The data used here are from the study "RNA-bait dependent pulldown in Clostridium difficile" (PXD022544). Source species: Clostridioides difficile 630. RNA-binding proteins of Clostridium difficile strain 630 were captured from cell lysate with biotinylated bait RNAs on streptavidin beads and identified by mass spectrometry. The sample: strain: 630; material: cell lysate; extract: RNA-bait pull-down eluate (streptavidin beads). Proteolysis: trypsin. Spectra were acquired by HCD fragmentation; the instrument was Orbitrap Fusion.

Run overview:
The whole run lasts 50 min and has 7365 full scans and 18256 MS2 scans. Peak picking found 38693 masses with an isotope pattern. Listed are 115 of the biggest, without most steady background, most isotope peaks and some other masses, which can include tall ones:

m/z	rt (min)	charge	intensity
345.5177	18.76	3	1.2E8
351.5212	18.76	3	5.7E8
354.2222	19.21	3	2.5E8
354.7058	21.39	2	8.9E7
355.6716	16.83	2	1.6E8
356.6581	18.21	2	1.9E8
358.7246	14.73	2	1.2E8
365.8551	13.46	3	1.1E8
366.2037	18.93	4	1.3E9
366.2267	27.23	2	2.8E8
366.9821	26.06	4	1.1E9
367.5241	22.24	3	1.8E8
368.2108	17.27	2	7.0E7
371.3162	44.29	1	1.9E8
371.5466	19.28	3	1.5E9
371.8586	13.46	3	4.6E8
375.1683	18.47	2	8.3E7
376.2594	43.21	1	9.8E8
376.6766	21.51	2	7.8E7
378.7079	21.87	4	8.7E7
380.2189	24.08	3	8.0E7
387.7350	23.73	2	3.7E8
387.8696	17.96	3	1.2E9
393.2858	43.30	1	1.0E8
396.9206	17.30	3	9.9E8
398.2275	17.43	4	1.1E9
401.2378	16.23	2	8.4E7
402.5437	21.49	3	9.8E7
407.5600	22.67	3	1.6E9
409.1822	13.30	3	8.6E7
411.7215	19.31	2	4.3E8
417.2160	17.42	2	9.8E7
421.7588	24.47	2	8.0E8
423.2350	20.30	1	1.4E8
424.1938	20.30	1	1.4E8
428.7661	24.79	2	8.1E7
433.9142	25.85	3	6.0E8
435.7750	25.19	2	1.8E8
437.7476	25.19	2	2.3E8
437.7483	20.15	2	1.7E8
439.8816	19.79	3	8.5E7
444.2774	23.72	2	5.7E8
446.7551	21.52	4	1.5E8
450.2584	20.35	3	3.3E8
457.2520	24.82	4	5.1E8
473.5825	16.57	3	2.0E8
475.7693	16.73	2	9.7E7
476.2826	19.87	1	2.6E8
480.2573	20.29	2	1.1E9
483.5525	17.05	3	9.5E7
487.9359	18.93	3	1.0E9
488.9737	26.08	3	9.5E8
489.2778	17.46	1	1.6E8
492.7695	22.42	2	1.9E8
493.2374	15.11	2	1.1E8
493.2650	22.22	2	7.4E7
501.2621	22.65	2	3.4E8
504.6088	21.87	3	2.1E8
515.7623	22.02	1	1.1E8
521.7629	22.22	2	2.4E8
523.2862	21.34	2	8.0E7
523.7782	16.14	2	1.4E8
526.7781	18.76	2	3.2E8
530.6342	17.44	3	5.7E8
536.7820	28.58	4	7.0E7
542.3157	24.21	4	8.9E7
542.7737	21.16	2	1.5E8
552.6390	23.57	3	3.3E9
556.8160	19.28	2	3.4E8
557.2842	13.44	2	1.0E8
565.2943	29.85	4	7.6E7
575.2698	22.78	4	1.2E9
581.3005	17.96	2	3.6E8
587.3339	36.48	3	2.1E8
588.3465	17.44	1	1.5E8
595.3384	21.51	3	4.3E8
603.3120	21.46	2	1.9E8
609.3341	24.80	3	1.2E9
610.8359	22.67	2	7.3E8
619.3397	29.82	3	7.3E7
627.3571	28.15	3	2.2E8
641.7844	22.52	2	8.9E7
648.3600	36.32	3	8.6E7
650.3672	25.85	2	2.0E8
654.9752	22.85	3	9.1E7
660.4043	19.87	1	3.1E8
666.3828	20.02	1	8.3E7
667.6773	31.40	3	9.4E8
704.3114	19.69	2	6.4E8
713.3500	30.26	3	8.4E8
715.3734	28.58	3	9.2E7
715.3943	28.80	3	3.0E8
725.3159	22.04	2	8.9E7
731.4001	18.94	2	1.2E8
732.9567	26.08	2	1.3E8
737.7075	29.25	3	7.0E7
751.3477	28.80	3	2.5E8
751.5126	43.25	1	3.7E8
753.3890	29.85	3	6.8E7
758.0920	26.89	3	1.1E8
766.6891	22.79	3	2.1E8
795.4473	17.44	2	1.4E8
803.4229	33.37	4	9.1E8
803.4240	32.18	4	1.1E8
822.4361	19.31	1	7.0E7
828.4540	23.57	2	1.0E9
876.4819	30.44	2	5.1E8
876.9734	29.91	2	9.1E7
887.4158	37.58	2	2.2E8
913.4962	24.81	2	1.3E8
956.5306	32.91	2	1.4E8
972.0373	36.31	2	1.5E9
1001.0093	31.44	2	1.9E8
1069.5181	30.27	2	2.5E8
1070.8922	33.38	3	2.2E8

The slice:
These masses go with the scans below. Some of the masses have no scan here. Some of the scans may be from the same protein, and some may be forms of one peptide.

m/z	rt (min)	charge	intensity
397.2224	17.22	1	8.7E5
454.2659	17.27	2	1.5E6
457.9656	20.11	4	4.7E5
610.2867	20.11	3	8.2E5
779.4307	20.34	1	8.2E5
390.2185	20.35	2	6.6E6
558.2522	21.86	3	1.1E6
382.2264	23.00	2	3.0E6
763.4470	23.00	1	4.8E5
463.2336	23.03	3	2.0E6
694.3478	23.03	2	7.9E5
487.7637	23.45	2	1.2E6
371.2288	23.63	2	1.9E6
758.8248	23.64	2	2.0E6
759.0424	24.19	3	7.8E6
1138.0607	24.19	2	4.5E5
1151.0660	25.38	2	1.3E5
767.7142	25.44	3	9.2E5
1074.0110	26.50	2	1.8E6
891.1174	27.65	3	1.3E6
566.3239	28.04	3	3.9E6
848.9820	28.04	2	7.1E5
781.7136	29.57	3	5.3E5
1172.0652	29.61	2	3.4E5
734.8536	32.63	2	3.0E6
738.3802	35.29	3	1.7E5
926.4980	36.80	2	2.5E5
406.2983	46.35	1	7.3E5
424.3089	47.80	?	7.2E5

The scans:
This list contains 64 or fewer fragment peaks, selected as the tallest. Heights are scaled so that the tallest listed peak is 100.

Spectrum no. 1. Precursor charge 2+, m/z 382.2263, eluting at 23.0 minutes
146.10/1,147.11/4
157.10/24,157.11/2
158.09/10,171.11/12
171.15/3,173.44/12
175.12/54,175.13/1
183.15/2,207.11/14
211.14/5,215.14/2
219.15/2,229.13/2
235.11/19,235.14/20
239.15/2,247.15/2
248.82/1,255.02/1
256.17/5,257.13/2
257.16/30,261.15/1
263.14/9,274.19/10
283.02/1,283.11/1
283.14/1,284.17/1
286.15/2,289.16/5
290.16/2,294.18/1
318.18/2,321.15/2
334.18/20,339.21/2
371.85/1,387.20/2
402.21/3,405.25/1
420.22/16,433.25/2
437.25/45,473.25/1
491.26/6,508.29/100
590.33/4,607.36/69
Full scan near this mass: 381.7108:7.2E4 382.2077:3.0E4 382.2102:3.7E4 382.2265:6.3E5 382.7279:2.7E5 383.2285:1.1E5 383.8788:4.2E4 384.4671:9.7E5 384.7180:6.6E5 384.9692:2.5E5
Peaks accounted for: 175.12 is y(1) +R, 274.19 is y(2) +V, 437.25 is y(3) +Y, 508.29 is y(4) +A, 607.36 is y(5) +V, 157.10 is b(2) +GV, 256.17 is b(3) +V, 158.09 is y(1)-NH3, 257.16 is y(2)-NH3, 420.22 is y(3)-NH3, 491.26 is y(4)-NH3, 590.33 is y(5)-NH3, 171.11 is int. VA, 207.11 is int. AY-CO, 235.11 is int. AY, 235.14 is int. YV-CO, 263.14 is int. YV, 334.18 is int. VAY, 433.25 is int. VVAY
Best candidate: GVVAYVR (secure)
Source protein: Elongation factor 4 (lepA, Q182F4)

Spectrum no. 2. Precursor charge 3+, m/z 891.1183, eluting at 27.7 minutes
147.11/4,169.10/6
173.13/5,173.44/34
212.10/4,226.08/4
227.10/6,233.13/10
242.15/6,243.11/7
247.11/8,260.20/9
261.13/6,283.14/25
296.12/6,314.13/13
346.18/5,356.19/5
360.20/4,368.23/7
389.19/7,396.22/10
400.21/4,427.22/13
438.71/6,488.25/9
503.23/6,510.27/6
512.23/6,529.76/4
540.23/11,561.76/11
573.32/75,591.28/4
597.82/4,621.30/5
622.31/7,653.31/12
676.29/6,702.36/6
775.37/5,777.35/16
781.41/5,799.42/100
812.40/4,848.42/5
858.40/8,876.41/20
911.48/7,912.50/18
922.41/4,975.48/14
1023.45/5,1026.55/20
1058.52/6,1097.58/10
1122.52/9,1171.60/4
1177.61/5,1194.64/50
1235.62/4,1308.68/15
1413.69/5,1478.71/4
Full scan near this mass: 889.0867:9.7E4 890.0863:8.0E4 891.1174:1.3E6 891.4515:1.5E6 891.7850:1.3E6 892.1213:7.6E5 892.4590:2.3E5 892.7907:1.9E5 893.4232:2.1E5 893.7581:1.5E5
Peaks accounted for: 147.11 is y(1) +K, 260.20 is y(2) +I, 573.32 is y(5) +PSE, 702.36 is y(6) +E, 799.42 is y(7) +P, 400.21 is y(7)²⁺, 912.50 is y(8) +L, 1026.55 is y(9) +N, 1097.58 is y(10) +A, 1194.64 is y(11) +P, 597.82 is y(11)²⁺, 1308.68 is y(12) +N, 591.28 is b(5), 777.35 is b(7) +GE, 876.41 is b(8) +V, 438.71 is b(8)²⁺, 975.48 is b(9) +V, 488.25 is b(9)²⁺, 1122.52 is b(10) +M[+15.9949], 561.76 is b(10)²⁺, 781.41 is y(7)-H2O, 1177.61 is y(11)-NH3, 858.40 is b(8)-H2O, 911.48 is b(9)-CH4SO, 1058.52 is b(10)-CH4SO, 1171.60 is b(11)-CH4SO, 173.13 is a(2), 848.42 is a(8), 169.10 is int. PA, 212.10 is int. NP, 227.10 is int. PE, 233.13 is int. M[+15.9949]I-CO, 242.15 is int. IQ, 243.11 is int. QN, 247.11 is int. VM[+15.9949], 261.13 is int. M[+15.9949]I, 283.14 is int. NPA, 296.12 is int. EPS-H2O, 314.13 is int. EPS, 346.18 is int. VVM[+15.9949], 356.19 is int. IQN, 360.20 is int. VM[+15.9949]I, 389.19 is int. M[+15.9949]IQ, 396.22 is int. PANL, 427.22 is int. PSEI, 503.23 is int. M[+15.9949]IQN, 540.23 is int. PEPSE, 653.31 is int. PEPSEI
Best candidate: VTKM[+15.9949]DGEVVM[+15.9949]IQNPANLPEPSEIK (secure)
Source protein: Elongation factor 4 (lepA, Q182F4)

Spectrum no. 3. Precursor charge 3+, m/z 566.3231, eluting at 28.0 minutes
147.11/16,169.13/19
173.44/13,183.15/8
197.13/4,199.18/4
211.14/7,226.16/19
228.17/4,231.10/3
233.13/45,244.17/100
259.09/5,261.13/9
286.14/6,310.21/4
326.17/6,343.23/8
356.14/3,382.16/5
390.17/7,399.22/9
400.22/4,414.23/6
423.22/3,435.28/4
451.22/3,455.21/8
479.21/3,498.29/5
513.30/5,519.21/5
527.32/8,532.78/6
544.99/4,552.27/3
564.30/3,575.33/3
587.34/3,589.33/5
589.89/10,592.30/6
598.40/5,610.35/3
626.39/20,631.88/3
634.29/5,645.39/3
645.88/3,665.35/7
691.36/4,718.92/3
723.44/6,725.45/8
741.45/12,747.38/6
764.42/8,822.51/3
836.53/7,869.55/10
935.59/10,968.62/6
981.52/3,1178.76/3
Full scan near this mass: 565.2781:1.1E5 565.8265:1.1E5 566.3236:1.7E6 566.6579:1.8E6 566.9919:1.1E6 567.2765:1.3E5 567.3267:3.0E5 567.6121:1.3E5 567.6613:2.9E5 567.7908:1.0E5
Peaks accounted for: 147.11 is y(1) +K, 244.17 is y(2) +P, 343.23 is y(3) +V, 741.45 is y(7), 869.55 is y(8) +K, 435.28 is y(8)²⁺, 968.62 is y(9) +V, 1178.76 is y(11) +PI, 589.89 is y(11)²⁺, 718.92 is y(13)²⁺ +EE, 261.13 is b(2) +M[+15.9949]I, 390.17 is b(3) +E, 519.21 is b(4) +E, 226.16 is y(2)-H2O, 723.44 is y(7)-H2O, 645.39 is y(12)-H2O²⁺, 645.88 is y(12)-NH3²⁺, 197.13 is b(2)-CH4SO, 326.17 is b(3)-CH4SO, 455.21 is b(4)-CH4SO, 552.27 is b(5)-CH4SO, 665.35 is b(6)-CH4SO, 764.42 is b(7)-CH4SO, 233.13 is a(2), 544.99 is p-CH4SO³⁺, 183.15 is int. PI-CO, 211.14 is int. PI, 228.17 is int. VK, 231.10 is int. EE-CO, 259.09 is int. EE, 286.14 is int. GDI, 310.21 is int. PIV, 356.14 is int. EEP, 399.22 is int. GDII, 400.22 is int. VKGD, 414.23 is int. KGDI, 610.35 is int. PIVKGD
Best candidate: M[+15.9949]IEEPIVKGDIIVPK (secure)
Source protein: Elongation factor 4 (lepA, Q182F4)

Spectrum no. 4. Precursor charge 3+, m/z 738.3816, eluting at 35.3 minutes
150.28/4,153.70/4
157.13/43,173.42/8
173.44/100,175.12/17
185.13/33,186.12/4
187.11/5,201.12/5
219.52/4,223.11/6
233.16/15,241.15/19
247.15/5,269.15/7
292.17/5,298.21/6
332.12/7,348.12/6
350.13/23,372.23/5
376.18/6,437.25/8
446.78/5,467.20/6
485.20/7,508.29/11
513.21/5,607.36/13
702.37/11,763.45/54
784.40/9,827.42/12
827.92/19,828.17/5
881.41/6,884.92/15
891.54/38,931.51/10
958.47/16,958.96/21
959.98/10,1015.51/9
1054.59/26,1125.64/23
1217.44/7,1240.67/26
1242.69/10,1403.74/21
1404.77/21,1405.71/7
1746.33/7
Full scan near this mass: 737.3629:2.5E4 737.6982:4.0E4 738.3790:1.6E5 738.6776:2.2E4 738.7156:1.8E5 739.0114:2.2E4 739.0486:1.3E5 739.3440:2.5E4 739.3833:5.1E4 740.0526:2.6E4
Against scan 1, this peptide measures about 1449.68 Da heavier. Recurring here: scan 1's y(1), y(3), y(4) and y(5).
Peaks accounted for: 175.12 is y(1) +R, 437.25 is y(3) +YV, 508.29 is y(4) +A, 607.36 is y(5) +V, 763.45 is y(7) +GV, 891.54 is y(8) +K, 1054.59 is y(9) +Y, 1125.64 is y(10) +A, 1240.67 is y(11) +D, 1403.74 is y(12) +Y, 702.37 is y(12)²⁺, 827.42 is y(14)²⁺ +SY, 884.92 is y(15)²⁺ +D, 958.47 is y(16)²⁺ +F, 185.13 is b(2) +AL, 298.21 is b(3) +I, 157.13 is a(2), 186.12 is int. KG, 292.17 is int. YK, 332.12 is int. FDS-H2O, 350.13 is int. FDS
Best candidate: ALIFDSYYDAYKGVVAYVR (secure)
Source protein: Elongation factor 4 (lepA, Q182F4)

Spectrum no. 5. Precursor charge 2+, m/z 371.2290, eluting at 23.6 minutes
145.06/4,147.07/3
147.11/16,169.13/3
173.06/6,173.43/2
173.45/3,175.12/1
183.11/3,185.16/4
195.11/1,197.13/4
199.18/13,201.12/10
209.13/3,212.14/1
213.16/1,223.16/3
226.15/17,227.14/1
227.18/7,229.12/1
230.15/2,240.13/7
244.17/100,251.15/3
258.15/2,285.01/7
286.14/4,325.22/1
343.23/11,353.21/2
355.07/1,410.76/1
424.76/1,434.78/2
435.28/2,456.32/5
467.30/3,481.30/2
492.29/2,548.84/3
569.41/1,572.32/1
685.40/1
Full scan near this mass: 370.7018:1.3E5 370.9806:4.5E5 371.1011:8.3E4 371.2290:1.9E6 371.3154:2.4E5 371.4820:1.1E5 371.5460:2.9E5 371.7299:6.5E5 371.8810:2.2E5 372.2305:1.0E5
Compared with scan 3, this peptide measures about 955.50 Da lighter. The peaks in common include that scan's y(1), y(2) and y(3).
Peaks accounted for: 147.11 is y(1) +K, 244.17 is y(2) +P, 343.23 is y(3) +V, 456.32 is y(4) +I, 569.41 is y(5) +I, 173.06 is b(2) +GD, 286.14 is b(3) +I, 226.15 is y(2)-H2O, 227.14 is y(2)-NH3, 325.22 is y(3)-H2O, 145.06 is a(2), 258.15 is a(3), 169.13 is int. VP-CO, 185.16 is int. IV-CO, 197.13 is int. VP, 199.18 is int. II-CO, 201.12 is int. DI-CO, 213.16 is int. IV, 227.18 is int. II, 229.12 is int. DI
Best candidate: GDIIVPK (secure)
Source protein: Elongation factor 4 (lepA, Q182F4)

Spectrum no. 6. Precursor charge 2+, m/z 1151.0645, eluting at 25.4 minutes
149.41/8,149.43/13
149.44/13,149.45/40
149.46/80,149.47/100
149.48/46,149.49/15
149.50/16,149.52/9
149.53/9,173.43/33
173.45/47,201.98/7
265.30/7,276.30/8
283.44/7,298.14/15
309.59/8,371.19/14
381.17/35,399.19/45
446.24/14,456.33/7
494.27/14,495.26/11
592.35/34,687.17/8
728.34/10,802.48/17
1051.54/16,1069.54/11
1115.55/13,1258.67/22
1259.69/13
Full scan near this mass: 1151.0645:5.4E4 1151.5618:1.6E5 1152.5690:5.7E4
Peaks accounted for: 592.35 is y(5), 802.48 is y(7) +PL, 1258.67 is y(11), 298.14 is b(3) +[+26.0157]-VGD, 399.19 is b(4) +T, 728.34 is b(7) +ITD, 381.17 is b(4)-H2O, 494.27 is b(5)-H2O, 371.19 is a(4), 446.24 is int. PGYK
Best candidate: [+26.0157]-VGDTITDSNNPTEEPLPGYKK (uncertain)
Source protein: Elongation factor 4 (lepA, Q182F4), if the peptide is right

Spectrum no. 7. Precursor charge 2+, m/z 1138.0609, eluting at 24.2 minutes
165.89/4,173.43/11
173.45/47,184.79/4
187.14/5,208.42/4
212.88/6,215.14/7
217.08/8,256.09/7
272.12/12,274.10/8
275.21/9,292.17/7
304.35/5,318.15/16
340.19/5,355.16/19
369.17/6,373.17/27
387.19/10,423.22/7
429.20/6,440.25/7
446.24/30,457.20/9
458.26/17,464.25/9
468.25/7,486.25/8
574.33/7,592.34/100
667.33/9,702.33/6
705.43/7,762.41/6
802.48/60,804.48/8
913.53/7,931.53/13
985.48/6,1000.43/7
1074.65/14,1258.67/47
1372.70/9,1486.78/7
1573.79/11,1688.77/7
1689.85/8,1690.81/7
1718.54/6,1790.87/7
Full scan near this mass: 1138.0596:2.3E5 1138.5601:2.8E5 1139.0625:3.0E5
Peaks accounted for: 275.21 is y(2) +KK, 592.34 is y(5) +PGY, 705.43 is y(6) +L, 802.48 is y(7) +P, 931.53 is y(8) +E, 1258.67 is y(11) +PTE, 1372.70 is y(12) +N, 1573.79 is y(14) +SN, 272.12 is b(3) +VGD, 373.17 is b(4) +T, 486.25 is b(5) +I, 702.33 is b(7) +TD, 355.16 is b(4)-H2O, 468.25 is b(5)-H2O, 1000.43 is b(10)-NH3, 458.26 is a(5), 187.14 is int. TI-CO, 215.14 is int. TI, 217.08 is int. DT, 256.09 is int. GDT-H2O, 274.10 is int. GDT, 292.17 is int. YK, 318.15 is int. PGY, 340.19 is int. EPL, 387.19 is int. GDTI, 667.33 is int. PTEEPL
Best candidate: VGDTITDSNNPTEEPLPGYKK (secure)
Source protein: Elongation factor 4 (lepA, Q182F4)

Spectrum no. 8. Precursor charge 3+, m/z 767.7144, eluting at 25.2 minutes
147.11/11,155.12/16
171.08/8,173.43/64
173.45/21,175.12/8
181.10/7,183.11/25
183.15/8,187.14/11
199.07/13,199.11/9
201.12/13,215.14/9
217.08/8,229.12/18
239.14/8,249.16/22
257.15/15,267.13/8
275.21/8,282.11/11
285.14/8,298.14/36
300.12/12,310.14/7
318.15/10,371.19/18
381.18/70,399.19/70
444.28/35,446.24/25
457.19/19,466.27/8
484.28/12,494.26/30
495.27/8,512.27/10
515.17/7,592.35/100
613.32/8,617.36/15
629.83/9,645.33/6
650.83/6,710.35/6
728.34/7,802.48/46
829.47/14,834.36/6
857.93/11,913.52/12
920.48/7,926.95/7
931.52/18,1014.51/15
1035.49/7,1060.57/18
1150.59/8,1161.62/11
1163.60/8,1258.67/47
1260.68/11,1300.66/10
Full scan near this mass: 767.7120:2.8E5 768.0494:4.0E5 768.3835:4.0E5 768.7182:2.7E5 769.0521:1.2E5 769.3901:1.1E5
Against scan 7, this peptide measures about 26.01 Da heavier. The peaks in common include scan 7's y(2), y(5), y(7), y(8) and y(11). Shifted by that mass: that scan's b(3) to 298.14, b(4) to 399.19, b(5) to 512.27, b(7) to 728.34.
Peaks accounted for: 147.11 is y(1) +K, 275.21 is y(2) +K, 592.35 is y(5) +PGY, 802.48 is y(7) +PL, 931.52 is y(8) +E, 466.27 is y(8)²⁺, 1060.57 is y(9) +E, 1161.62 is y(10) +T, 1258.67 is y(11) +P, 629.83 is y(11)²⁺, 183.11 is b(2) +[+26.0157]-VG, 298.14 is b(3) +D, 399.19 is b(4) +T, 512.27 is b(5) +I, 613.32 is b(6) +T, 728.34 is b(7) +D, 913.52 is y(8)-H2O, 381.18 is b(4)-H2O, 494.26 is b(5)-H2O, 155.12 is a(2), 371.19 is a(4), 484.28 is a(5), 181.10 is int. PT-H2O, 187.14 is int. TI-CO, 199.07 is int. DT-H2O, 199.11 is int. PT, 215.14 is int. TI, 217.08 is int. DT, 318.15 is int. PGY, 446.24 is int. PGYK, 457.19 is int. PTEE
Best candidate: [+26.0157]-VGDTITDSNNPTEEPLPGYKK (probable)
Source protein: Elongation factor 4 (lepA, Q182F4)

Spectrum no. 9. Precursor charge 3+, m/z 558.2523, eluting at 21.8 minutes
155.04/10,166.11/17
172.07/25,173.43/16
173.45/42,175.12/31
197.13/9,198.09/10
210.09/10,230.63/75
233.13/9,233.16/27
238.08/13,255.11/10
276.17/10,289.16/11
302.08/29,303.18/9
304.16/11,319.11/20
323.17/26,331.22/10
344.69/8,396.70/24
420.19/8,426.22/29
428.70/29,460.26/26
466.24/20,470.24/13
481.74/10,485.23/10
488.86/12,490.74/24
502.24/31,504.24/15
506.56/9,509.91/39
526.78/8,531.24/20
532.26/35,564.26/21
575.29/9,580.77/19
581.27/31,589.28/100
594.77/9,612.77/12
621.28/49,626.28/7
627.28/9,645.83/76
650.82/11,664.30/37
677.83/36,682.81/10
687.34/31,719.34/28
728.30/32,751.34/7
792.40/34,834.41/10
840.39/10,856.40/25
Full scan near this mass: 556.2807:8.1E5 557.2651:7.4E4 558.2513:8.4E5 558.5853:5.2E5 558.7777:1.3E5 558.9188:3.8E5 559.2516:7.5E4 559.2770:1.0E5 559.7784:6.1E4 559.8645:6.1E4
Peaks accounted for: 175.12 is y(1) +R, 331.22 is y(2) +R, 166.11 is y(2)²⁺, 460.26 is y(3) +E, 230.63 is y(3)²⁺, 575.29 is y(4) +D, 344.69 is y(5)²⁺ +I, 426.22 is y(6)²⁺ +Y, 490.74 is y(7)²⁺ +E, 564.26 is y(8)²⁺ +M[+15.9949], 621.28 is y(9)²⁺ +N, 677.83 is y(10)²⁺ +L, 751.34 is y(11)²⁺ +M[+15.9949], 172.07 is b(2) +GN, 319.11 is b(3) +M[+15.9949], 834.41 is y(6)-NH3, 481.74 is y(7)-H2O²⁺, 532.26 is y(8)-CH4SO²⁺, 589.28 is y(9)-CH4SO²⁺, 612.77 is y(9)-NH3²⁺, 645.83 is y(10)-CH4SO²⁺, 719.34 is y(11)-CH4SO²⁺, 155.04 is b(2)-NH3, 255.11 is b(3)-CH4SO, 302.08 is b(3)-NH3
Best candidate: GNM[+15.9949]LNM[+15.9949]EYIDERR (secure)
Source protein: Elongation factor 4 (lepA, Q182F4)

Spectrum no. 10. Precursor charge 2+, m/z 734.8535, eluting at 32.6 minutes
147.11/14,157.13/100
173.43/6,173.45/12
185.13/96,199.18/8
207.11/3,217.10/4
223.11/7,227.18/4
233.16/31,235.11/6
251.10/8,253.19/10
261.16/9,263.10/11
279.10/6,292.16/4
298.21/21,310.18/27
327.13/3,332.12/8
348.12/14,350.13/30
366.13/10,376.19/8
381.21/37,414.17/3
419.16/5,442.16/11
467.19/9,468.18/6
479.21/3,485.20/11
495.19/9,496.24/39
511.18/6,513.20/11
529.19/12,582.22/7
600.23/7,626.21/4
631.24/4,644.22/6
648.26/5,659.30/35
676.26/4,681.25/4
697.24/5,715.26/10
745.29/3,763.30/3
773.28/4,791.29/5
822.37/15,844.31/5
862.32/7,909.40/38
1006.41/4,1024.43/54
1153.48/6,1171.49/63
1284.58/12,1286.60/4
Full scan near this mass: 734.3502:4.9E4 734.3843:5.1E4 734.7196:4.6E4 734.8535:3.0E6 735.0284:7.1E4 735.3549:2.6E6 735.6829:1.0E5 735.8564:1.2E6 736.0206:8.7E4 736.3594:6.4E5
Against scan 4, this peptide measures about 744.43 Da lighter. The peaks in common include scan 4's b(2) and b(3). Shifted by that mass: that scan's y(8) to 147.11 (y(1) here), y(10) to 381.21 (y(3) here), y(11) to 496.24 (y(4) here), y(12) to 659.30 (y(5) here).
Peaks accounted for: 147.11 is y(1) +K, 310.18 is y(2) +Y, 381.21 is y(3) +A, 496.24 is y(4) +D, 659.30 is y(5) +Y, 822.37 is y(6) +Y, 909.40 is y(7) +S, 1024.43 is y(8) +D, 1171.49 is y(9) +F, 1284.58 is y(10) +I, 185.13 is b(2) +AL, 298.21 is b(3) +I, 292.16 is y(2)-H2O, 479.21 is y(4)-NH3, 1006.41 is y(8)-H2O, 1153.48 is y(9)-H2O, 157.13 is a(2), 199.18 is int. LI-CO, 207.11 is int. AY-CO, 223.11 is int. SY-CO, 227.18 is int. LI, 233.16 is int. IF-CO, 235.11 is int. AY, 251.10 is int. SY, 261.16 is int. IF, 263.10 is int. FD, 279.10 is int. YD, 327.13 is int. YY, 332.12 is int. FDS-H2O, 348.12 is int. DSY-H2O, 350.13 is int. FDS, 366.13 is int. DSY, 376.19 is int. IFD, 414.17 is int. SYY, 442.16 is int. YYD, 513.20 is int. FDSY, 529.19 is int. DSYY
Best candidate: ALIFDSYYDAYK (secure)
Source protein: Elongation factor 4 (lepA, Q182F4)

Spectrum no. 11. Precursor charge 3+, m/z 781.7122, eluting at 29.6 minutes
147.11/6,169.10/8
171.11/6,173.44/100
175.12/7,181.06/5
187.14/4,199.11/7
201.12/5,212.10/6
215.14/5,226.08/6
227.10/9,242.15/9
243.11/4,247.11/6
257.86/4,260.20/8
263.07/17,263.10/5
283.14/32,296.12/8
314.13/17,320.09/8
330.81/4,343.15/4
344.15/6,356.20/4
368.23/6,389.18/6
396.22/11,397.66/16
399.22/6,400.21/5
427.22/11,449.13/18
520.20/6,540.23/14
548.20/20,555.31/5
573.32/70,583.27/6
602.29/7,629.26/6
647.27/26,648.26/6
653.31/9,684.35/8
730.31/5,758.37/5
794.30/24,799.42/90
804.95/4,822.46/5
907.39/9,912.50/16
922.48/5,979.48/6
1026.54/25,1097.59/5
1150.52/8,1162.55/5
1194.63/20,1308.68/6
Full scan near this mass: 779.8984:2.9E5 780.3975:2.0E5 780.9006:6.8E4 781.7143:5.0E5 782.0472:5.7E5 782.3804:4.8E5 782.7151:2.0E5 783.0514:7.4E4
Against scan 2, this peptide measures about 328.22 Da lighter. Recurring here: scan 2's y(5), y(7), y(7)²⁺, y(8), y(9), y(10), y(11) and y(12). Shifted by that mass: scan 2's b(7) to 449.13 (b(4) here), b(8) to 548.20 (b(5) here), b(9) to 647.27 (b(6) here), b(10) to 794.30 (b(7) here).
Peaks accounted for: 147.11 is y(1) +K, 260.20 is y(2) +I, 573.32 is y(5) +PSE, 799.42 is y(7) +PE, 400.21 is y(7)²⁺, 912.50 is y(8) +L, 1026.54 is y(9) +N, 1097.59 is y(10) +A, 1194.63 is y(11) +P, 1308.68 is y(12) +N, 263.07 is b(2) +M[+15.9949]D, 320.09 is b(3) +G, 449.13 is b(4) +E, 548.20 is b(5) +V, 647.27 is b(6) +V, 794.30 is b(7) +M[+15.9949], 907.39 is b(8) +I, 555.31 is y(5)-H2O, 684.35 is y(6)-H2O, 583.27 is b(6)-CH4SO, 629.26 is b(6)-H2O, 730.31 is b(7)-CH4SO, 520.20 is a(5), 169.10 is int. PA, 199.11 is int. PE-CO, 212.10 is int. NP, 227.10 is int. PE, 242.15 is int. IQ, 243.11 is int. QN, 247.11 is int. VM[+15.9949], 283.14 is int. NPA, 296.12 is int. EPS-H2O, 314.13 is int. EPS, 356.20 is int. IQN, 389.18 is int. M[+15.9949]IQ, 396.22 is int. PANL, 427.22 is int. PSEI, 540.23 is int. PEPSE, 653.31 is int. PEPSEI
Best candidate: M[+15.9949]DGEVVM[+15.9949]IQNPANLPEPSEIK (secure)
Source protein: Elongation factor 4 (lepA, Q182F4)

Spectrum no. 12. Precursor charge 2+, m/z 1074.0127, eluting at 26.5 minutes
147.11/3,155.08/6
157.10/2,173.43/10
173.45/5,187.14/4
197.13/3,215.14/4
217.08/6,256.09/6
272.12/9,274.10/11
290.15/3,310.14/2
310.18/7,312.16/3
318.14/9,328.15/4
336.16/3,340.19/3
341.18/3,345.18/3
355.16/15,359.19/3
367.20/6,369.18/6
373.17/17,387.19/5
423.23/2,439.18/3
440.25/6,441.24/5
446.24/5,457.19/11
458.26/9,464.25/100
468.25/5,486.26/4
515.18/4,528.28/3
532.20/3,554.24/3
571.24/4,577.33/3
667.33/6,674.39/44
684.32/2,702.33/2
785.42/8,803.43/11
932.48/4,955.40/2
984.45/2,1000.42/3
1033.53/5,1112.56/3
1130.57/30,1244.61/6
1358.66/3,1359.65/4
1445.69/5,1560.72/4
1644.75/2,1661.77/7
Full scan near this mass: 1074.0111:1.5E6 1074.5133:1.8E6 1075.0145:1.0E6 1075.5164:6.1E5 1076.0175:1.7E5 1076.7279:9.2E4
Compared with scan 7, the neutral mass is about 128.10 Da lighter. The peaks in common include scan 7's b(3), b(4), b(5) and b(7). Moved by the same mass: scan 7's y(2) to 147.11 (y(1) here), y(5) to 464.25 (y(4) here), y(6) to 577.33 (y(5) here), y(7) to 674.39 (y(6) here), y(8) to 803.43 (y(7) here).
Peaks accounted for: 147.11 is y(1) +K, 310.18 is y(2) +Y, 367.20 is y(3) +G, 464.25 is y(4) +P, 577.33 is y(5) +L, 674.39 is y(6) +P, 803.43 is y(7) +E, 932.48 is y(8) +E, 1033.53 is y(9) +T, 1130.57 is y(10) +P, 1244.61 is y(11) +N, 1358.66 is y(12) +N, 1445.69 is y(13) +S, 1560.72 is y(14) +D, 1661.77 is y(15) +T, 157.10 is b(2) +VG, 272.12 is b(3) +D, 373.17 is b(4) +T, 486.26 is b(5) +I, 702.33 is b(7) +TD, 446.24 is y(4)-H2O, 785.42 is y(7)-H2O, 1112.56 is y(10)-H2O, 1644.75 is y(15)-NH3, 355.16 is b(4)-H2O, 468.25 is b(5)-H2O, 684.32 is b(7)-H2O, 1000.42 is b(10)-NH3, 345.18 is a(4), 458.26 is a(5), 155.08 is int. PG, 187.14 is int. TI-CO, 197.13 is int. TI-H2O, 215.14 is int. TI, 217.08 is int. DT, 256.09 is int. GDT-H2O, 274.10 is int. GDT, 310.14 is int. PTE-H2O, 318.14 is int. PGY, 328.15 is int. PTE, 340.19 is int. EPL, 387.19 is int. GDTI, 457.19 is int. PTEE, 528.28 is int. PLPGY, 667.33 is int. PTEEPL, 1359.65 is y(12)+i
Best candidate: VGDTITDSNNPTEEPLPGYK (secure)
Source protein: Elongation factor 4 (lepA, Q182F4)

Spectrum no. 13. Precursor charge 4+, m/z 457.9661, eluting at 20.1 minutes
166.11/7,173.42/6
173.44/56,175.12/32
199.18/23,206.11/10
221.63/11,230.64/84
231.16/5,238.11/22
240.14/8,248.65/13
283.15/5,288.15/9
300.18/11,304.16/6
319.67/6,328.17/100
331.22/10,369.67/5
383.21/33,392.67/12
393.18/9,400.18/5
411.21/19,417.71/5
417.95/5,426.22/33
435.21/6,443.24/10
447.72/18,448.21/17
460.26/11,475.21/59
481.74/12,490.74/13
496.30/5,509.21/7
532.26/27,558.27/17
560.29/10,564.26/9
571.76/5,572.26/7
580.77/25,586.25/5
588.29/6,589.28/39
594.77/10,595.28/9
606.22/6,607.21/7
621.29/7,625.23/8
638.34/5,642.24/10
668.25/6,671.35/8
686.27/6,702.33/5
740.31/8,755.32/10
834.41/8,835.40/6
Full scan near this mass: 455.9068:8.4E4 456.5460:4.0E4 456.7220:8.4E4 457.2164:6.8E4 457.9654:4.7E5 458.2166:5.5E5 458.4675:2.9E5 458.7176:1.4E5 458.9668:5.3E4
Against scan 9, the neutral mass is about 156.10 Da heavier. Recurring here: that scan's y(1), y(2), y(2)²⁺, y(3), y(3)²⁺, y(6)²⁺, y(7)²⁺ and y(8)²⁺. Shifted by that mass: scan 9's b(2) to 328.17 (b(3) here), b(3) to 475.21 (b(4) here).
Peaks accounted for: 175.12 is y(1) +R, 331.22 is y(2) +R, 166.11 is y(2)²⁺, 460.26 is y(3) +E, 230.64 is y(3)²⁺, 288.15 is y(4)²⁺ +D, 426.22 is y(6)²⁺ +YI, 490.74 is y(7)²⁺ +E, 564.26 is y(8)²⁺ +M[+15.9949], 328.17 is b(3) +RGN, 475.21 is b(4) +M[+15.9949], 238.11 is b(4)²⁺, 588.29 is b(5) +L, 702.33 is b(6) +N, 443.24 is y(3)-NH3, 221.63 is y(3)-H2O²⁺, 558.27 is y(4)-NH3, 671.35 is y(5)-NH3, 834.41 is y(6)-NH3, 417.71 is y(6)-NH3²⁺, 481.74 is y(7)-H2O²⁺, 532.26 is y(8)-CH4SO²⁺, 411.21 is b(4)-CH4SO, 638.34 is b(6)-CH4SO, 300.18 is a(3), 560.29 is a(5)
Best candidate: RGNM[+15.9949]LNM[+15.9949]EYIDERR (secure)
Source protein: Elongation factor 4 (lepA, Q182F4)

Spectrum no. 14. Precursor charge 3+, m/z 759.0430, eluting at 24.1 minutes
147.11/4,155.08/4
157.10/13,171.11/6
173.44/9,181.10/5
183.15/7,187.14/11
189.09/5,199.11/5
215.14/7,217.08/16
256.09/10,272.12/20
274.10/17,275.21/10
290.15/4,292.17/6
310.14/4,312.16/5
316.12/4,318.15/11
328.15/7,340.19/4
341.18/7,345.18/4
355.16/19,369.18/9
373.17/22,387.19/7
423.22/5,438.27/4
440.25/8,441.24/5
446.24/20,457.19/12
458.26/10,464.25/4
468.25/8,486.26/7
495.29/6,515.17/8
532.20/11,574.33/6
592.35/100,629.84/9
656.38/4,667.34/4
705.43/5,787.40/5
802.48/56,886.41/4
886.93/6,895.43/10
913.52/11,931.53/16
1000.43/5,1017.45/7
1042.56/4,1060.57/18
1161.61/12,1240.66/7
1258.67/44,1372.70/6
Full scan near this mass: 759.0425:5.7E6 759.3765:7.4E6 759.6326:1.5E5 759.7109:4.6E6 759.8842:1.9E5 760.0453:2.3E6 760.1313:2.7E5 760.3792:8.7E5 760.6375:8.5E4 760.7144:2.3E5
Same neutral mass as scan 7, in a different charge state and at about the same time. Shared peaks include scan 7's b(5), y(2), y(5), y(6), y(7), y(8), y(11) and y(12).
Peaks accounted for: 147.11 is y(1) +K, 275.21 is y(2) +K, 438.27 is y(3) +Y, 495.29 is y(4) +G, 592.35 is y(5) +P, 705.43 is y(6) +L, 802.48 is y(7) +P, 931.53 is y(8) +E, 1060.57 is y(9) +E, 1161.61 is y(10) +T, 1258.67 is y(11) +P, 629.84 is y(11)²⁺, 1372.70 is y(12) +N, 787.40 is y(14)²⁺ +SN, 895.43 is y(16)²⁺ +TD, 157.10 is b(2) +VG, 272.12 is b(3) +D, 373.17 is b(4) +T, 486.26 is b(5) +I, 1017.45 is b(10), 913.52 is y(8)-H2O, 1042.56 is y(9)-H2O, 1240.66 is y(11)-H2O, 886.93 is y(16)-NH3²⁺, 355.16 is b(4)-H2O, 468.25 is b(5)-H2O, 1000.43 is b(10)-NH3, 345.18 is a(4), 458.26 is a(5), 155.08 is int. PG, 171.11 is int. PT-CO, 181.10 is int. PT-H2O, 187.14 is int. TI-CO, 189.09 is int. DT-CO, 199.11 is int. PT, 215.14 is int. TI, 217.08 is int. DT, 256.09 is int. GDT-H2O, 274.10 is int. GDT, 292.17 is int. YK, 310.14 is int. PTE-H2O, 316.12 is int. SNN, 318.15 is int. PGY, 328.15 is int. PTE, 340.19 is int. EPL, 387.19 is int. GDTI, 446.24 is int. PGYK, 457.19 is int. PTEE, 656.38 is int. PLPGYK
Best candidate: VGDTITDSNNPTEEPLPGYKK (secure)
Source protein: Elongation factor 4 (lepA, Q182F4)

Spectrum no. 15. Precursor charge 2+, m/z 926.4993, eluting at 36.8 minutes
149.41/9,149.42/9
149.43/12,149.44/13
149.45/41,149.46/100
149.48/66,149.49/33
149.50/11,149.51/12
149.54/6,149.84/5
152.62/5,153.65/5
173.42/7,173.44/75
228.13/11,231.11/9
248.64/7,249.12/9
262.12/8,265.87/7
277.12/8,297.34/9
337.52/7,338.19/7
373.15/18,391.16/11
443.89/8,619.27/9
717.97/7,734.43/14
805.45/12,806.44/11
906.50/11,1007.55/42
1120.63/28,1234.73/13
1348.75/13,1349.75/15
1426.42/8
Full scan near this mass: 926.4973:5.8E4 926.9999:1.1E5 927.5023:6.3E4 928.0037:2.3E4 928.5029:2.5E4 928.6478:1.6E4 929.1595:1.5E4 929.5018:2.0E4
Peaks accounted for: 805.45 is y(7), 906.50 is y(8) +T, 1007.55 is y(9) +T, 1120.63 is y(10) +I, 1348.75 is y(12) +DI, 277.12 is b(2) +EF, 391.16 is b(3) +N, 619.27 is b(5) +LD, 373.15 is b(3)-H2O, 249.12 is a(2), 1349.75 is y(12)+i
Best candidate: EFNLDIITTAPSVIYR (secure)
Source protein: Elongation factor 4 (lepA, Q182F4)

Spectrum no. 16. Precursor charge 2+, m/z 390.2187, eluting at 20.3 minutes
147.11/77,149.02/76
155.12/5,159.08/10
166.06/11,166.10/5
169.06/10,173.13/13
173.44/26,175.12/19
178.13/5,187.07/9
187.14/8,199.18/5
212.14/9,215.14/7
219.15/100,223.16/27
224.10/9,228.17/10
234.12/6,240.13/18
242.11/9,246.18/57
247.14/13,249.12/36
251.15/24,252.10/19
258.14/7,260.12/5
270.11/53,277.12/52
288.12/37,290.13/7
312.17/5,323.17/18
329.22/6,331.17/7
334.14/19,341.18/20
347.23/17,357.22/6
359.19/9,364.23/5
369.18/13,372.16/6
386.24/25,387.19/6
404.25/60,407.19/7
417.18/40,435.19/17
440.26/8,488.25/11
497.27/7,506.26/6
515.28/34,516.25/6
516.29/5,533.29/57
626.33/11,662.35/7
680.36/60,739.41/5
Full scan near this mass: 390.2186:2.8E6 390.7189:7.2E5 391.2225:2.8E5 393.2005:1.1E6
Peaks accounted for: 147.11 is y(1) +K, 246.18 is y(2) +V, 347.23 is y(3) +T, 404.25 is y(4) +G, 533.29 is y(5) +E, 680.36 is y(6) +F, 247.14 is b(2) +VF, 228.17 is y(2)-H2O, 329.22 is y(3)-H2O, 386.24 is y(4)-H2O, 515.28 is y(5)-H2O, 258.14 is y(5)-H2O²⁺, 662.35 is y(6)-H2O, 219.15 is a(2), 159.08 is int. GT, 169.06 is int. EG-H2O, 187.07 is int. EG, 249.12 is int. FE-CO, 270.11 is int. EGT-H2O, 277.12 is int. FE, 288.12 is int. EGT, 334.14 is int. FEG, 387.19 is int. EGTV, 435.19 is int. FEGT
Best candidate: VFEGTVK (secure)
Source protein: Elongation factor 4 (lepA, Q182F4)

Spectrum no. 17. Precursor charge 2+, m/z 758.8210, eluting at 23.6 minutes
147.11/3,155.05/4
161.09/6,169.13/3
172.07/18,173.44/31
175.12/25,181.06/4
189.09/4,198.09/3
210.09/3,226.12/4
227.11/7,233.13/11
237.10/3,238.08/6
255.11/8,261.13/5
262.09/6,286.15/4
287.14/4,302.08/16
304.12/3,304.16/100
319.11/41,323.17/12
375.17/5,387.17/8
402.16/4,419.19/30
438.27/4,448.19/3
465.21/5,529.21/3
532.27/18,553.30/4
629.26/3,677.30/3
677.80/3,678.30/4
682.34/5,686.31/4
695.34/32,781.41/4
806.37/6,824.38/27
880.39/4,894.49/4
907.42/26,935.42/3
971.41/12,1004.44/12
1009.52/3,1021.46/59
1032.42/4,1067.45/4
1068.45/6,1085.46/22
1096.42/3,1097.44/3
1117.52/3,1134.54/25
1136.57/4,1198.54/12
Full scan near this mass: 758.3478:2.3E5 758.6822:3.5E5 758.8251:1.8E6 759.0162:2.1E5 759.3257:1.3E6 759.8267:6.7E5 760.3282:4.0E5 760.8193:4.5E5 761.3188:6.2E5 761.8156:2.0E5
Relative to scan 9, the neutral mass is about 156.11 Da lighter. Shared peaks include that scan's b(2), b(3) and y(1). Shifted by that mass: scan 9's y(3) to 304.16 (y(2) here), y(4) to 419.19 (y(3) here).
Peaks accounted for: 175.12 is y(1) +R, 304.16 is y(2) +E, 419.19 is y(3) +D, 532.27 is y(4) +I, 695.34 is y(5) +Y, 824.38 is y(6) +E, 971.41 is y(7) +M[+15.9949], 1085.46 is y(8) +N, 1198.54 is y(9) +L, 172.07 is b(2) +GN, 319.11 is b(3) +M[+15.9949], 286.15 is y(2)-H2O, 287.14 is y(2)-NH3, 402.16 is y(3)-NH3, 678.30 is y(5)-NH3, 806.37 is y(6)-H2O, 907.42 is y(7)-CH4SO, 1021.46 is y(8)-CH4SO, 1067.45 is y(8)-H2O, 1134.54 is y(9)-CH4SO, 155.05 is b(2)-NH3, 255.11 is b(3)-CH4SO, 302.08 is b(3)-NH3, 529.21 is b(5)-NH3, 233.13 is int. M[+15.9949]L-CO, 261.13 is int. M[+15.9949]L, 262.09 is int. NM[+15.9949], 375.17 is int. NM[+15.9949]L
Best candidate: GNM[+15.9949]LNM[+15.9949]EYIDER (secure)
Source protein: Elongation factor 4 (lepA, Q182F4)
Likely co-fragmented peptide: TSQNSELNNM[+15.9949]QDLVEDYKK, 3+, precursor 758.02. Ions: 147.11 is y(1), 189.09 is b(2), 438.27 is y(3), 553.30 is y(4), 682.34 is y(5), 781.41 is y(6), 894.49 is y(7), 1009.52 is y(8)

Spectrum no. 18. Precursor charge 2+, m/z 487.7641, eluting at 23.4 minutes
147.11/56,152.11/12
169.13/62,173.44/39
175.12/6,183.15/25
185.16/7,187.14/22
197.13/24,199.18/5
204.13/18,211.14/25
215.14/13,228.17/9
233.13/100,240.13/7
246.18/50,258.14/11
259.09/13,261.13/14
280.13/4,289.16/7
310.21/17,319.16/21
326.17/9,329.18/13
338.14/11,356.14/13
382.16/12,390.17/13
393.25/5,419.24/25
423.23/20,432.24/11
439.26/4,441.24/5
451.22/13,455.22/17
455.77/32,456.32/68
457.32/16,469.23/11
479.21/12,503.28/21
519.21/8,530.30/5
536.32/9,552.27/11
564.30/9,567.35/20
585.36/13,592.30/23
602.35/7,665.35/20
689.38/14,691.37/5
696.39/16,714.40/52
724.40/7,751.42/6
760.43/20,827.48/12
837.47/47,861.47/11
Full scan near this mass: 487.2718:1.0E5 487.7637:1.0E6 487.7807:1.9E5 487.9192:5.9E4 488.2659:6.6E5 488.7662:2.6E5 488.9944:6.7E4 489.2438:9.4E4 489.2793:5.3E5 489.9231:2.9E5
Against scan 3, this peptide measures about 722.43 Da lighter. Shared peaks include scan 3's b(2), b(3), b(4) and y(1). Moved by the same mass: scan 3's y(9) to 246.18 (y(2) here), y(11) to 456.32 (y(4) here).
Peaks accounted for: 147.11 is y(1) +K, 246.18 is y(2) +V, 456.32 is y(4) +PI, 585.36 is y(5) +E, 714.40 is y(6) +E, 827.48 is y(7) +I, 261.13 is b(2) +M[+15.9949]I, 390.17 is b(3) +E, 519.21 is b(4) +E, 228.17 is y(2)-H2O, 567.35 is y(5)-H2O, 696.39 is y(6)-H2O, 197.13 is b(2)-CH4SO, 326.17 is b(3)-CH4SO, 455.22 is b(4)-CH4SO, 552.27 is b(5)-CH4SO, 665.35 is b(6)-CH4SO, 233.13 is a(2), 455.77 is p-CH4SO²⁺, 310.21 is int. PIV, 338.14 is int. EEP-H2O, 356.14 is int. EEP, 469.23 is int. IEEP
Best candidate: M[+15.9949]IEEPIVK (secure)
Source protein: Elongation factor 4 (lepA, Q182F4)

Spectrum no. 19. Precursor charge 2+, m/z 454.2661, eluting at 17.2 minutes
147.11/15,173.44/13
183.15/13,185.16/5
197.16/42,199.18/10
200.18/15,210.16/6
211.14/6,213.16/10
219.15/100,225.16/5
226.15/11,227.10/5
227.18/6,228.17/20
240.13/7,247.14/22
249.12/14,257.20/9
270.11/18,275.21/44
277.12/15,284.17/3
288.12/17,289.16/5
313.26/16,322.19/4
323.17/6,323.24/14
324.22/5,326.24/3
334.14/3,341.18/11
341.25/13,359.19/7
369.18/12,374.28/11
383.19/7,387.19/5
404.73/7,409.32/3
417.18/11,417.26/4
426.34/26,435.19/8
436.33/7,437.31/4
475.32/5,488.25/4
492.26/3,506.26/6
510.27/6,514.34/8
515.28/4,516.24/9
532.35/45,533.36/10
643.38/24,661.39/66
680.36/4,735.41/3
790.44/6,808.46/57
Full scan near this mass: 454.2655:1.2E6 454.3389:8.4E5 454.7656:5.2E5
Relative to scan 16, the neutral mass is about 128.09 Da heavier. Recurring here: scan 16's b(2) and y(1). Moved by the same mass: scan 16's y(2) to 374.28 (y(3) here), y(3) to 475.32 (y(4) here), y(4) to 532.35 (y(5) here), y(5) to 661.39 (y(6) here), y(6) to 808.46 (y(7) here).
Peaks accounted for: 147.11 is y(1) +K, 275.21 is y(2) +K, 374.28 is y(3) +V, 475.32 is y(4) +T, 532.35 is y(5) +G, 661.39 is y(6) +E, 808.46 is y(7) +F, 404.73 is y(7)²⁺, 247.14 is b(2) +VF, 257.20 is y(2)-H2O, 514.34 is y(5)-H2O, 643.38 is y(6)-H2O, 322.19 is y(6)-H2O²⁺, 790.44 is y(7)-H2O, 516.24 is b(5)-H2O, 219.15 is a(2), 200.18 is int. VK-CO, 228.17 is int. VK, 249.12 is int. FE-CO, 270.11 is int. EGT-H2O, 277.12 is int. FE, 288.12 is int. EGT, 334.14 is int. FEG, 387.19 is int. EGTV, 435.19 is int. FEGT
Best candidate: VFEGTVKK (secure)
Source protein: Elongation factor 4 (lepA, Q182F4)

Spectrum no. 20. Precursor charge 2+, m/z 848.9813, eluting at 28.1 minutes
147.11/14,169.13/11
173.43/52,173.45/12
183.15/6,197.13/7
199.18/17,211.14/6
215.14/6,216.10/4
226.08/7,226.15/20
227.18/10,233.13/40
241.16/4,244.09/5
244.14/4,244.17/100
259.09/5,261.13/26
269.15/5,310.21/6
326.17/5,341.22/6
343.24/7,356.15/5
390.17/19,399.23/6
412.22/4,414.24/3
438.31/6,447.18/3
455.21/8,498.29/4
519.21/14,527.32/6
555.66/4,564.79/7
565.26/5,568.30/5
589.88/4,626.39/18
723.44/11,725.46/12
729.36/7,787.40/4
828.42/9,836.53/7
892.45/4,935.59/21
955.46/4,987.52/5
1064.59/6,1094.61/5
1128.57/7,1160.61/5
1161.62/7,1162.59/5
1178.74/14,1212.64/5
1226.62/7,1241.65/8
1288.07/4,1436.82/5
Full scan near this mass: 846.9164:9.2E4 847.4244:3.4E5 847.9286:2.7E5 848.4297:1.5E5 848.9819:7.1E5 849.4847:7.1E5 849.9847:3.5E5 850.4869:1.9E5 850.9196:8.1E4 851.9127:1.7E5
The same neutral mass as scan 3, in a different charge state and at about the same time. Shared peaks include that scan's b(2), b(3), b(4), y(1), y(2), y(3), y(11) and y(11)²⁺.
Peaks accounted for: 147.11 is y(1) +K, 244.17 is y(2) +P, 343.24 is y(3) +V, 1178.74 is y(11), 589.88 is y(11)²⁺, 1436.82 is y(13) +EE, 261.13 is b(2) +M[+15.9949]I, 390.17 is b(3) +E, 519.21 is b(4) +E, 729.36 is b(6) +PI, 828.42 is b(7) +V, 1128.57 is b(10) +KGD, 564.79 is b(10)²⁺, 1241.65 is b(11) +I, 226.15 is y(2)-H2O, 438.31 is y(4)-H2O, 723.44 is y(7)-H2O, 197.13 is b(2)-CH4SO, 326.17 is b(3)-CH4SO, 455.21 is b(4)-CH4SO, 233.13 is a(2), 183.15 is int. PI-CO, 199.18 is int. II-CO, 211.14 is int. PI, 227.18 is int. II, 259.09 is int. EE, 310.21 is int. PIV, 356.15 is int. EEP, 399.23 is int. GDII
Best candidate: M[+15.9949]IEEPIVKGDIIVPK (secure)
Source protein: Elongation factor 4 (lepA, Q182F4)

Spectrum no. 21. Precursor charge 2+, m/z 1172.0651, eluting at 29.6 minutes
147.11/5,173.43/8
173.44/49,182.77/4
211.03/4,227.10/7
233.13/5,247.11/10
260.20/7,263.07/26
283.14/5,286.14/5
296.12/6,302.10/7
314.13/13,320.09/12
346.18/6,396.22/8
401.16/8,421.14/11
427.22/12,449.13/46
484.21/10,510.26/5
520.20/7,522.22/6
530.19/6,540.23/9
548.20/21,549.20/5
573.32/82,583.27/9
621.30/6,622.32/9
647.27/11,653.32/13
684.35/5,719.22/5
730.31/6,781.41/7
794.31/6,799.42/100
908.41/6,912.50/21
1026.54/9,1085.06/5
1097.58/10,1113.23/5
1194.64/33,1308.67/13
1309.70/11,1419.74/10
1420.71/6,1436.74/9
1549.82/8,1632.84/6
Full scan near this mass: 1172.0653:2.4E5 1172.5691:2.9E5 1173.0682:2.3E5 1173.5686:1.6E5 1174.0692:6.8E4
The same neutral mass as scan 11, in a different charge state and at about the same time. The peaks in common include scan 11's y(2), y(5), y(7), y(8), y(9), y(10), y(11) and y(12).
Peaks accounted for: 147.11 is y(1) +K, 260.20 is y(2) +I, 573.32 is y(5) +PSE, 799.42 is y(7) +PE, 912.50 is y(8) +L, 1026.54 is y(9) +N, 1097.58 is y(10) +A, 1194.64 is y(11) +P, 1308.67 is y(12) +N, 1436.74 is y(13) +Q, 1549.82 is y(14) +I, 263.07 is b(2) +M[+15.9949]D, 320.09 is b(3) +G, 449.13 is b(4) +E, 548.20 is b(5) +V, 647.27 is b(6) +V, 794.31 is b(7) +M[+15.9949], 684.35 is y(6)-H2O, 781.41 is y(7)-H2O, 484.21 is b(5)-CH4SO, 530.19 is b(5)-H2O, 583.27 is b(6)-CH4SO, 730.31 is b(7)-CH4SO, 421.14 is a(4), 520.20 is a(5), 227.10 is int. PE, 247.11 is int. VM[+15.9949], 302.10 is int. DGE, 314.13 is int. EPS, 346.18 is int. VVM[+15.9949], 396.22 is int. PANL, 401.16 is int. DGEV, 427.22 is int. PSEI, 540.23 is int. PEPSE, 622.32 is int. PANLPE, 653.32 is int. PEPSEI
Best candidate: M[+15.9949]DGEVVM[+15.9949]IQNPANLPEPSEIK (secure)
Source protein: Elongation factor 4 (lepA, Q182F4)

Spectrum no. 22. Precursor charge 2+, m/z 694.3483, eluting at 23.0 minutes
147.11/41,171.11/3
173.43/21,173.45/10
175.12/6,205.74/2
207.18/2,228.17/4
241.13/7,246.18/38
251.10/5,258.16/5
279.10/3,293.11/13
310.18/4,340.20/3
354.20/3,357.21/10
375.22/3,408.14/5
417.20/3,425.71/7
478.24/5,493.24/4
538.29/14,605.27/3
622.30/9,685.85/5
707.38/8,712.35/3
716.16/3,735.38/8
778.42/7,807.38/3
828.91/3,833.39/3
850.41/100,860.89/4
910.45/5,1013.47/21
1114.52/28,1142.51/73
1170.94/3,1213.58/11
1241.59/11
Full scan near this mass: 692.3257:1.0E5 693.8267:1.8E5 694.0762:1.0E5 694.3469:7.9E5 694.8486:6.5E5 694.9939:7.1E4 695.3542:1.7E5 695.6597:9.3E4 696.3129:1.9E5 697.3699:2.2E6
Peaks accounted for: 147.11 is y(1) +K, 246.18 is y(2) +V, 375.22 is y(3) +E, 538.29 is y(4) +Y, 910.45 is y(8), 258.16 is b(2) +TR, 478.24 is b(4) +GY, 622.30 is b(6) +GS, 735.38 is b(7) +L, 850.41 is b(8) +D, 425.71 is b(8)²⁺, 1013.47 is b(9) +Y, 1142.51 is b(10) +E, 1241.59 is b(11) +V, 228.17 is y(2)-H2O, 357.21 is y(3)-H2O, 241.13 is b(2)-NH3, 605.27 is b(6)-NH3, 833.39 is b(8)-NH3, 707.38 is a(7), 1114.52 is a(10), 251.10 is int. DY-CO, 279.10 is int. DY, 293.11 is int. YE, 408.14 is int. DYE
Best candidate: TRGYGSLDYEVK (secure)
Source protein: Elongation factor 4 (lepA, Q182F4)

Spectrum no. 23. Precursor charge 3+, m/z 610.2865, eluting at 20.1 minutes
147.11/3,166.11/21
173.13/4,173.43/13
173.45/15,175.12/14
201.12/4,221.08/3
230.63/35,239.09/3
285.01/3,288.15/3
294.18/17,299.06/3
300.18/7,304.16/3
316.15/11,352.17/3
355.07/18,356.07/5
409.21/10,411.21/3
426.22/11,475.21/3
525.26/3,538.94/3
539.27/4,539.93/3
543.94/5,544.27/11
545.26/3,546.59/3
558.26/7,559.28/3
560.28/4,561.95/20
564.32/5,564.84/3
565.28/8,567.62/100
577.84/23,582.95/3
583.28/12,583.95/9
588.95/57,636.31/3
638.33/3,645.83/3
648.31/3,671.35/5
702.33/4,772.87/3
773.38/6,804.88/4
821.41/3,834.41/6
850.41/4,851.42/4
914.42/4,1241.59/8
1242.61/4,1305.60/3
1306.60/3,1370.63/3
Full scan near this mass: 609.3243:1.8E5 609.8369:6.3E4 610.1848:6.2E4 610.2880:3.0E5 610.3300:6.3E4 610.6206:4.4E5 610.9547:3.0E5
Same neutral mass as scan 13, at another charge and at about the same time. Recurring here: scan 13's b(4), b(6), y(1), y(2)²⁺, y(3)²⁺, y(4)²⁺ and y(6)²⁺.
Peaks accounted for: 175.12 is y(1) +R, 166.11 is y(2)²⁺ +R, 230.63 is y(3)²⁺ +E, 288.15 is y(4)²⁺ +D, 851.42 is y(6) +YI, 426.22 is y(6)²⁺, 475.21 is b(4), 702.33 is b(6) +LN, 558.26 is y(4)-NH3, 671.35 is y(5)-NH3, 834.41 is y(6)-NH3, 411.21 is b(4)-CH4SO, 638.33 is b(6)-CH4SO, 914.42 is b(8)-CH4SO, 1305.60 is b(11)-CH4SO, 300.18 is a(3), 588.95 is p-CH4SO³⁺, 1306.60 is b(11)-CH4SO+i
Best candidate: RGNM[+15.9949]LNM[+15.9949]EYIDERR (secure)
Source protein: Elongation factor 4 (lepA, Q182F4)

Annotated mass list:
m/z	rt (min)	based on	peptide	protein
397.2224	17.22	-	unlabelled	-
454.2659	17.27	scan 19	VFEGTVKK	lepA
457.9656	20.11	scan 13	RGNM[+15.9949]LNM[+15.9949]EYIDERR	lepA
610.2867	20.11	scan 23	RGNM[+15.9949]LNM[+15.9949]EYIDERR	lepA
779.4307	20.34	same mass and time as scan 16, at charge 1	VFEGTVK	lepA
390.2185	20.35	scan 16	VFEGTVK	lepA
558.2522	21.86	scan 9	GNM[+15.9949]LNM[+15.9949]EYIDERR	lepA
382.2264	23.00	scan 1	GVVAYVR	lepA
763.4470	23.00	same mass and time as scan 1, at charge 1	GVVAYVR	lepA
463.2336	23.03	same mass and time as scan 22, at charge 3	TRGYGSLDYEVK	lepA
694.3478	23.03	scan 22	TRGYGSLDYEVK	lepA
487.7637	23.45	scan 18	M[+15.9949]IEEPIVK	lepA
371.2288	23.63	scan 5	GDIIVPK	lepA
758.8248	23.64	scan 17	GNM[+15.9949]LNM[+15.9949]EYIDER	lepA
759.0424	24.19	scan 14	VGDTITDSNNPTEEPLPGYKK	lepA
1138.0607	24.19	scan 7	VGDTITDSNNPTEEPLPGYKK	lepA
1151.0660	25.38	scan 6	[+26.0157]-VGDTITDSNNPTEEPLPGYKK (only a guess)	lepA, if the peptide is right
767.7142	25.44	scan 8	[+26.0157]-VGDTITDSNNPTEEPLPGYKK	lepA
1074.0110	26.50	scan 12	VGDTITDSNNPTEEPLPGYK	lepA
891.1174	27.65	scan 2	VTKM[+15.9949]DGEVVM[+15.9949]IQNPANLPEPSEIK	lepA
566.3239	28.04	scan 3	M[+15.9949]IEEPIVKGDIIVPK	lepA
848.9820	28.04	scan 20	M[+15.9949]IEEPIVKGDIIVPK	lepA
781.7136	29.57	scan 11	M[+15.9949]DGEVVM[+15.9949]IQNPANLPEPSEIK	lepA
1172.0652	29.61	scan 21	M[+15.9949]DGEVVM[+15.9949]IQNPANLPEPSEIK	lepA
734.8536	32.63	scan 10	ALIFDSYYDAYK	lepA
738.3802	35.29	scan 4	ALIFDSYYDAYKGVVAYVR	lepA
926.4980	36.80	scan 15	EFNLDIITTAPSVIYR	lepA
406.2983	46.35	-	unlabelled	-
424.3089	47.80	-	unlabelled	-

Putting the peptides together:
- Scans 1, 2, 3, 4, 5, 7, 8, 9, 10, 11, 12, 13, 14, 15, 16, 17, 18, 19, 20, 21, 22 and 23: 17 peptides of Elongation factor 4 (lepA, Q182F4). These scans cover residues 197-223, 274-294, 362-416, 430-443 and 467-478 of its 601 residues. Scan 6 may belong here too.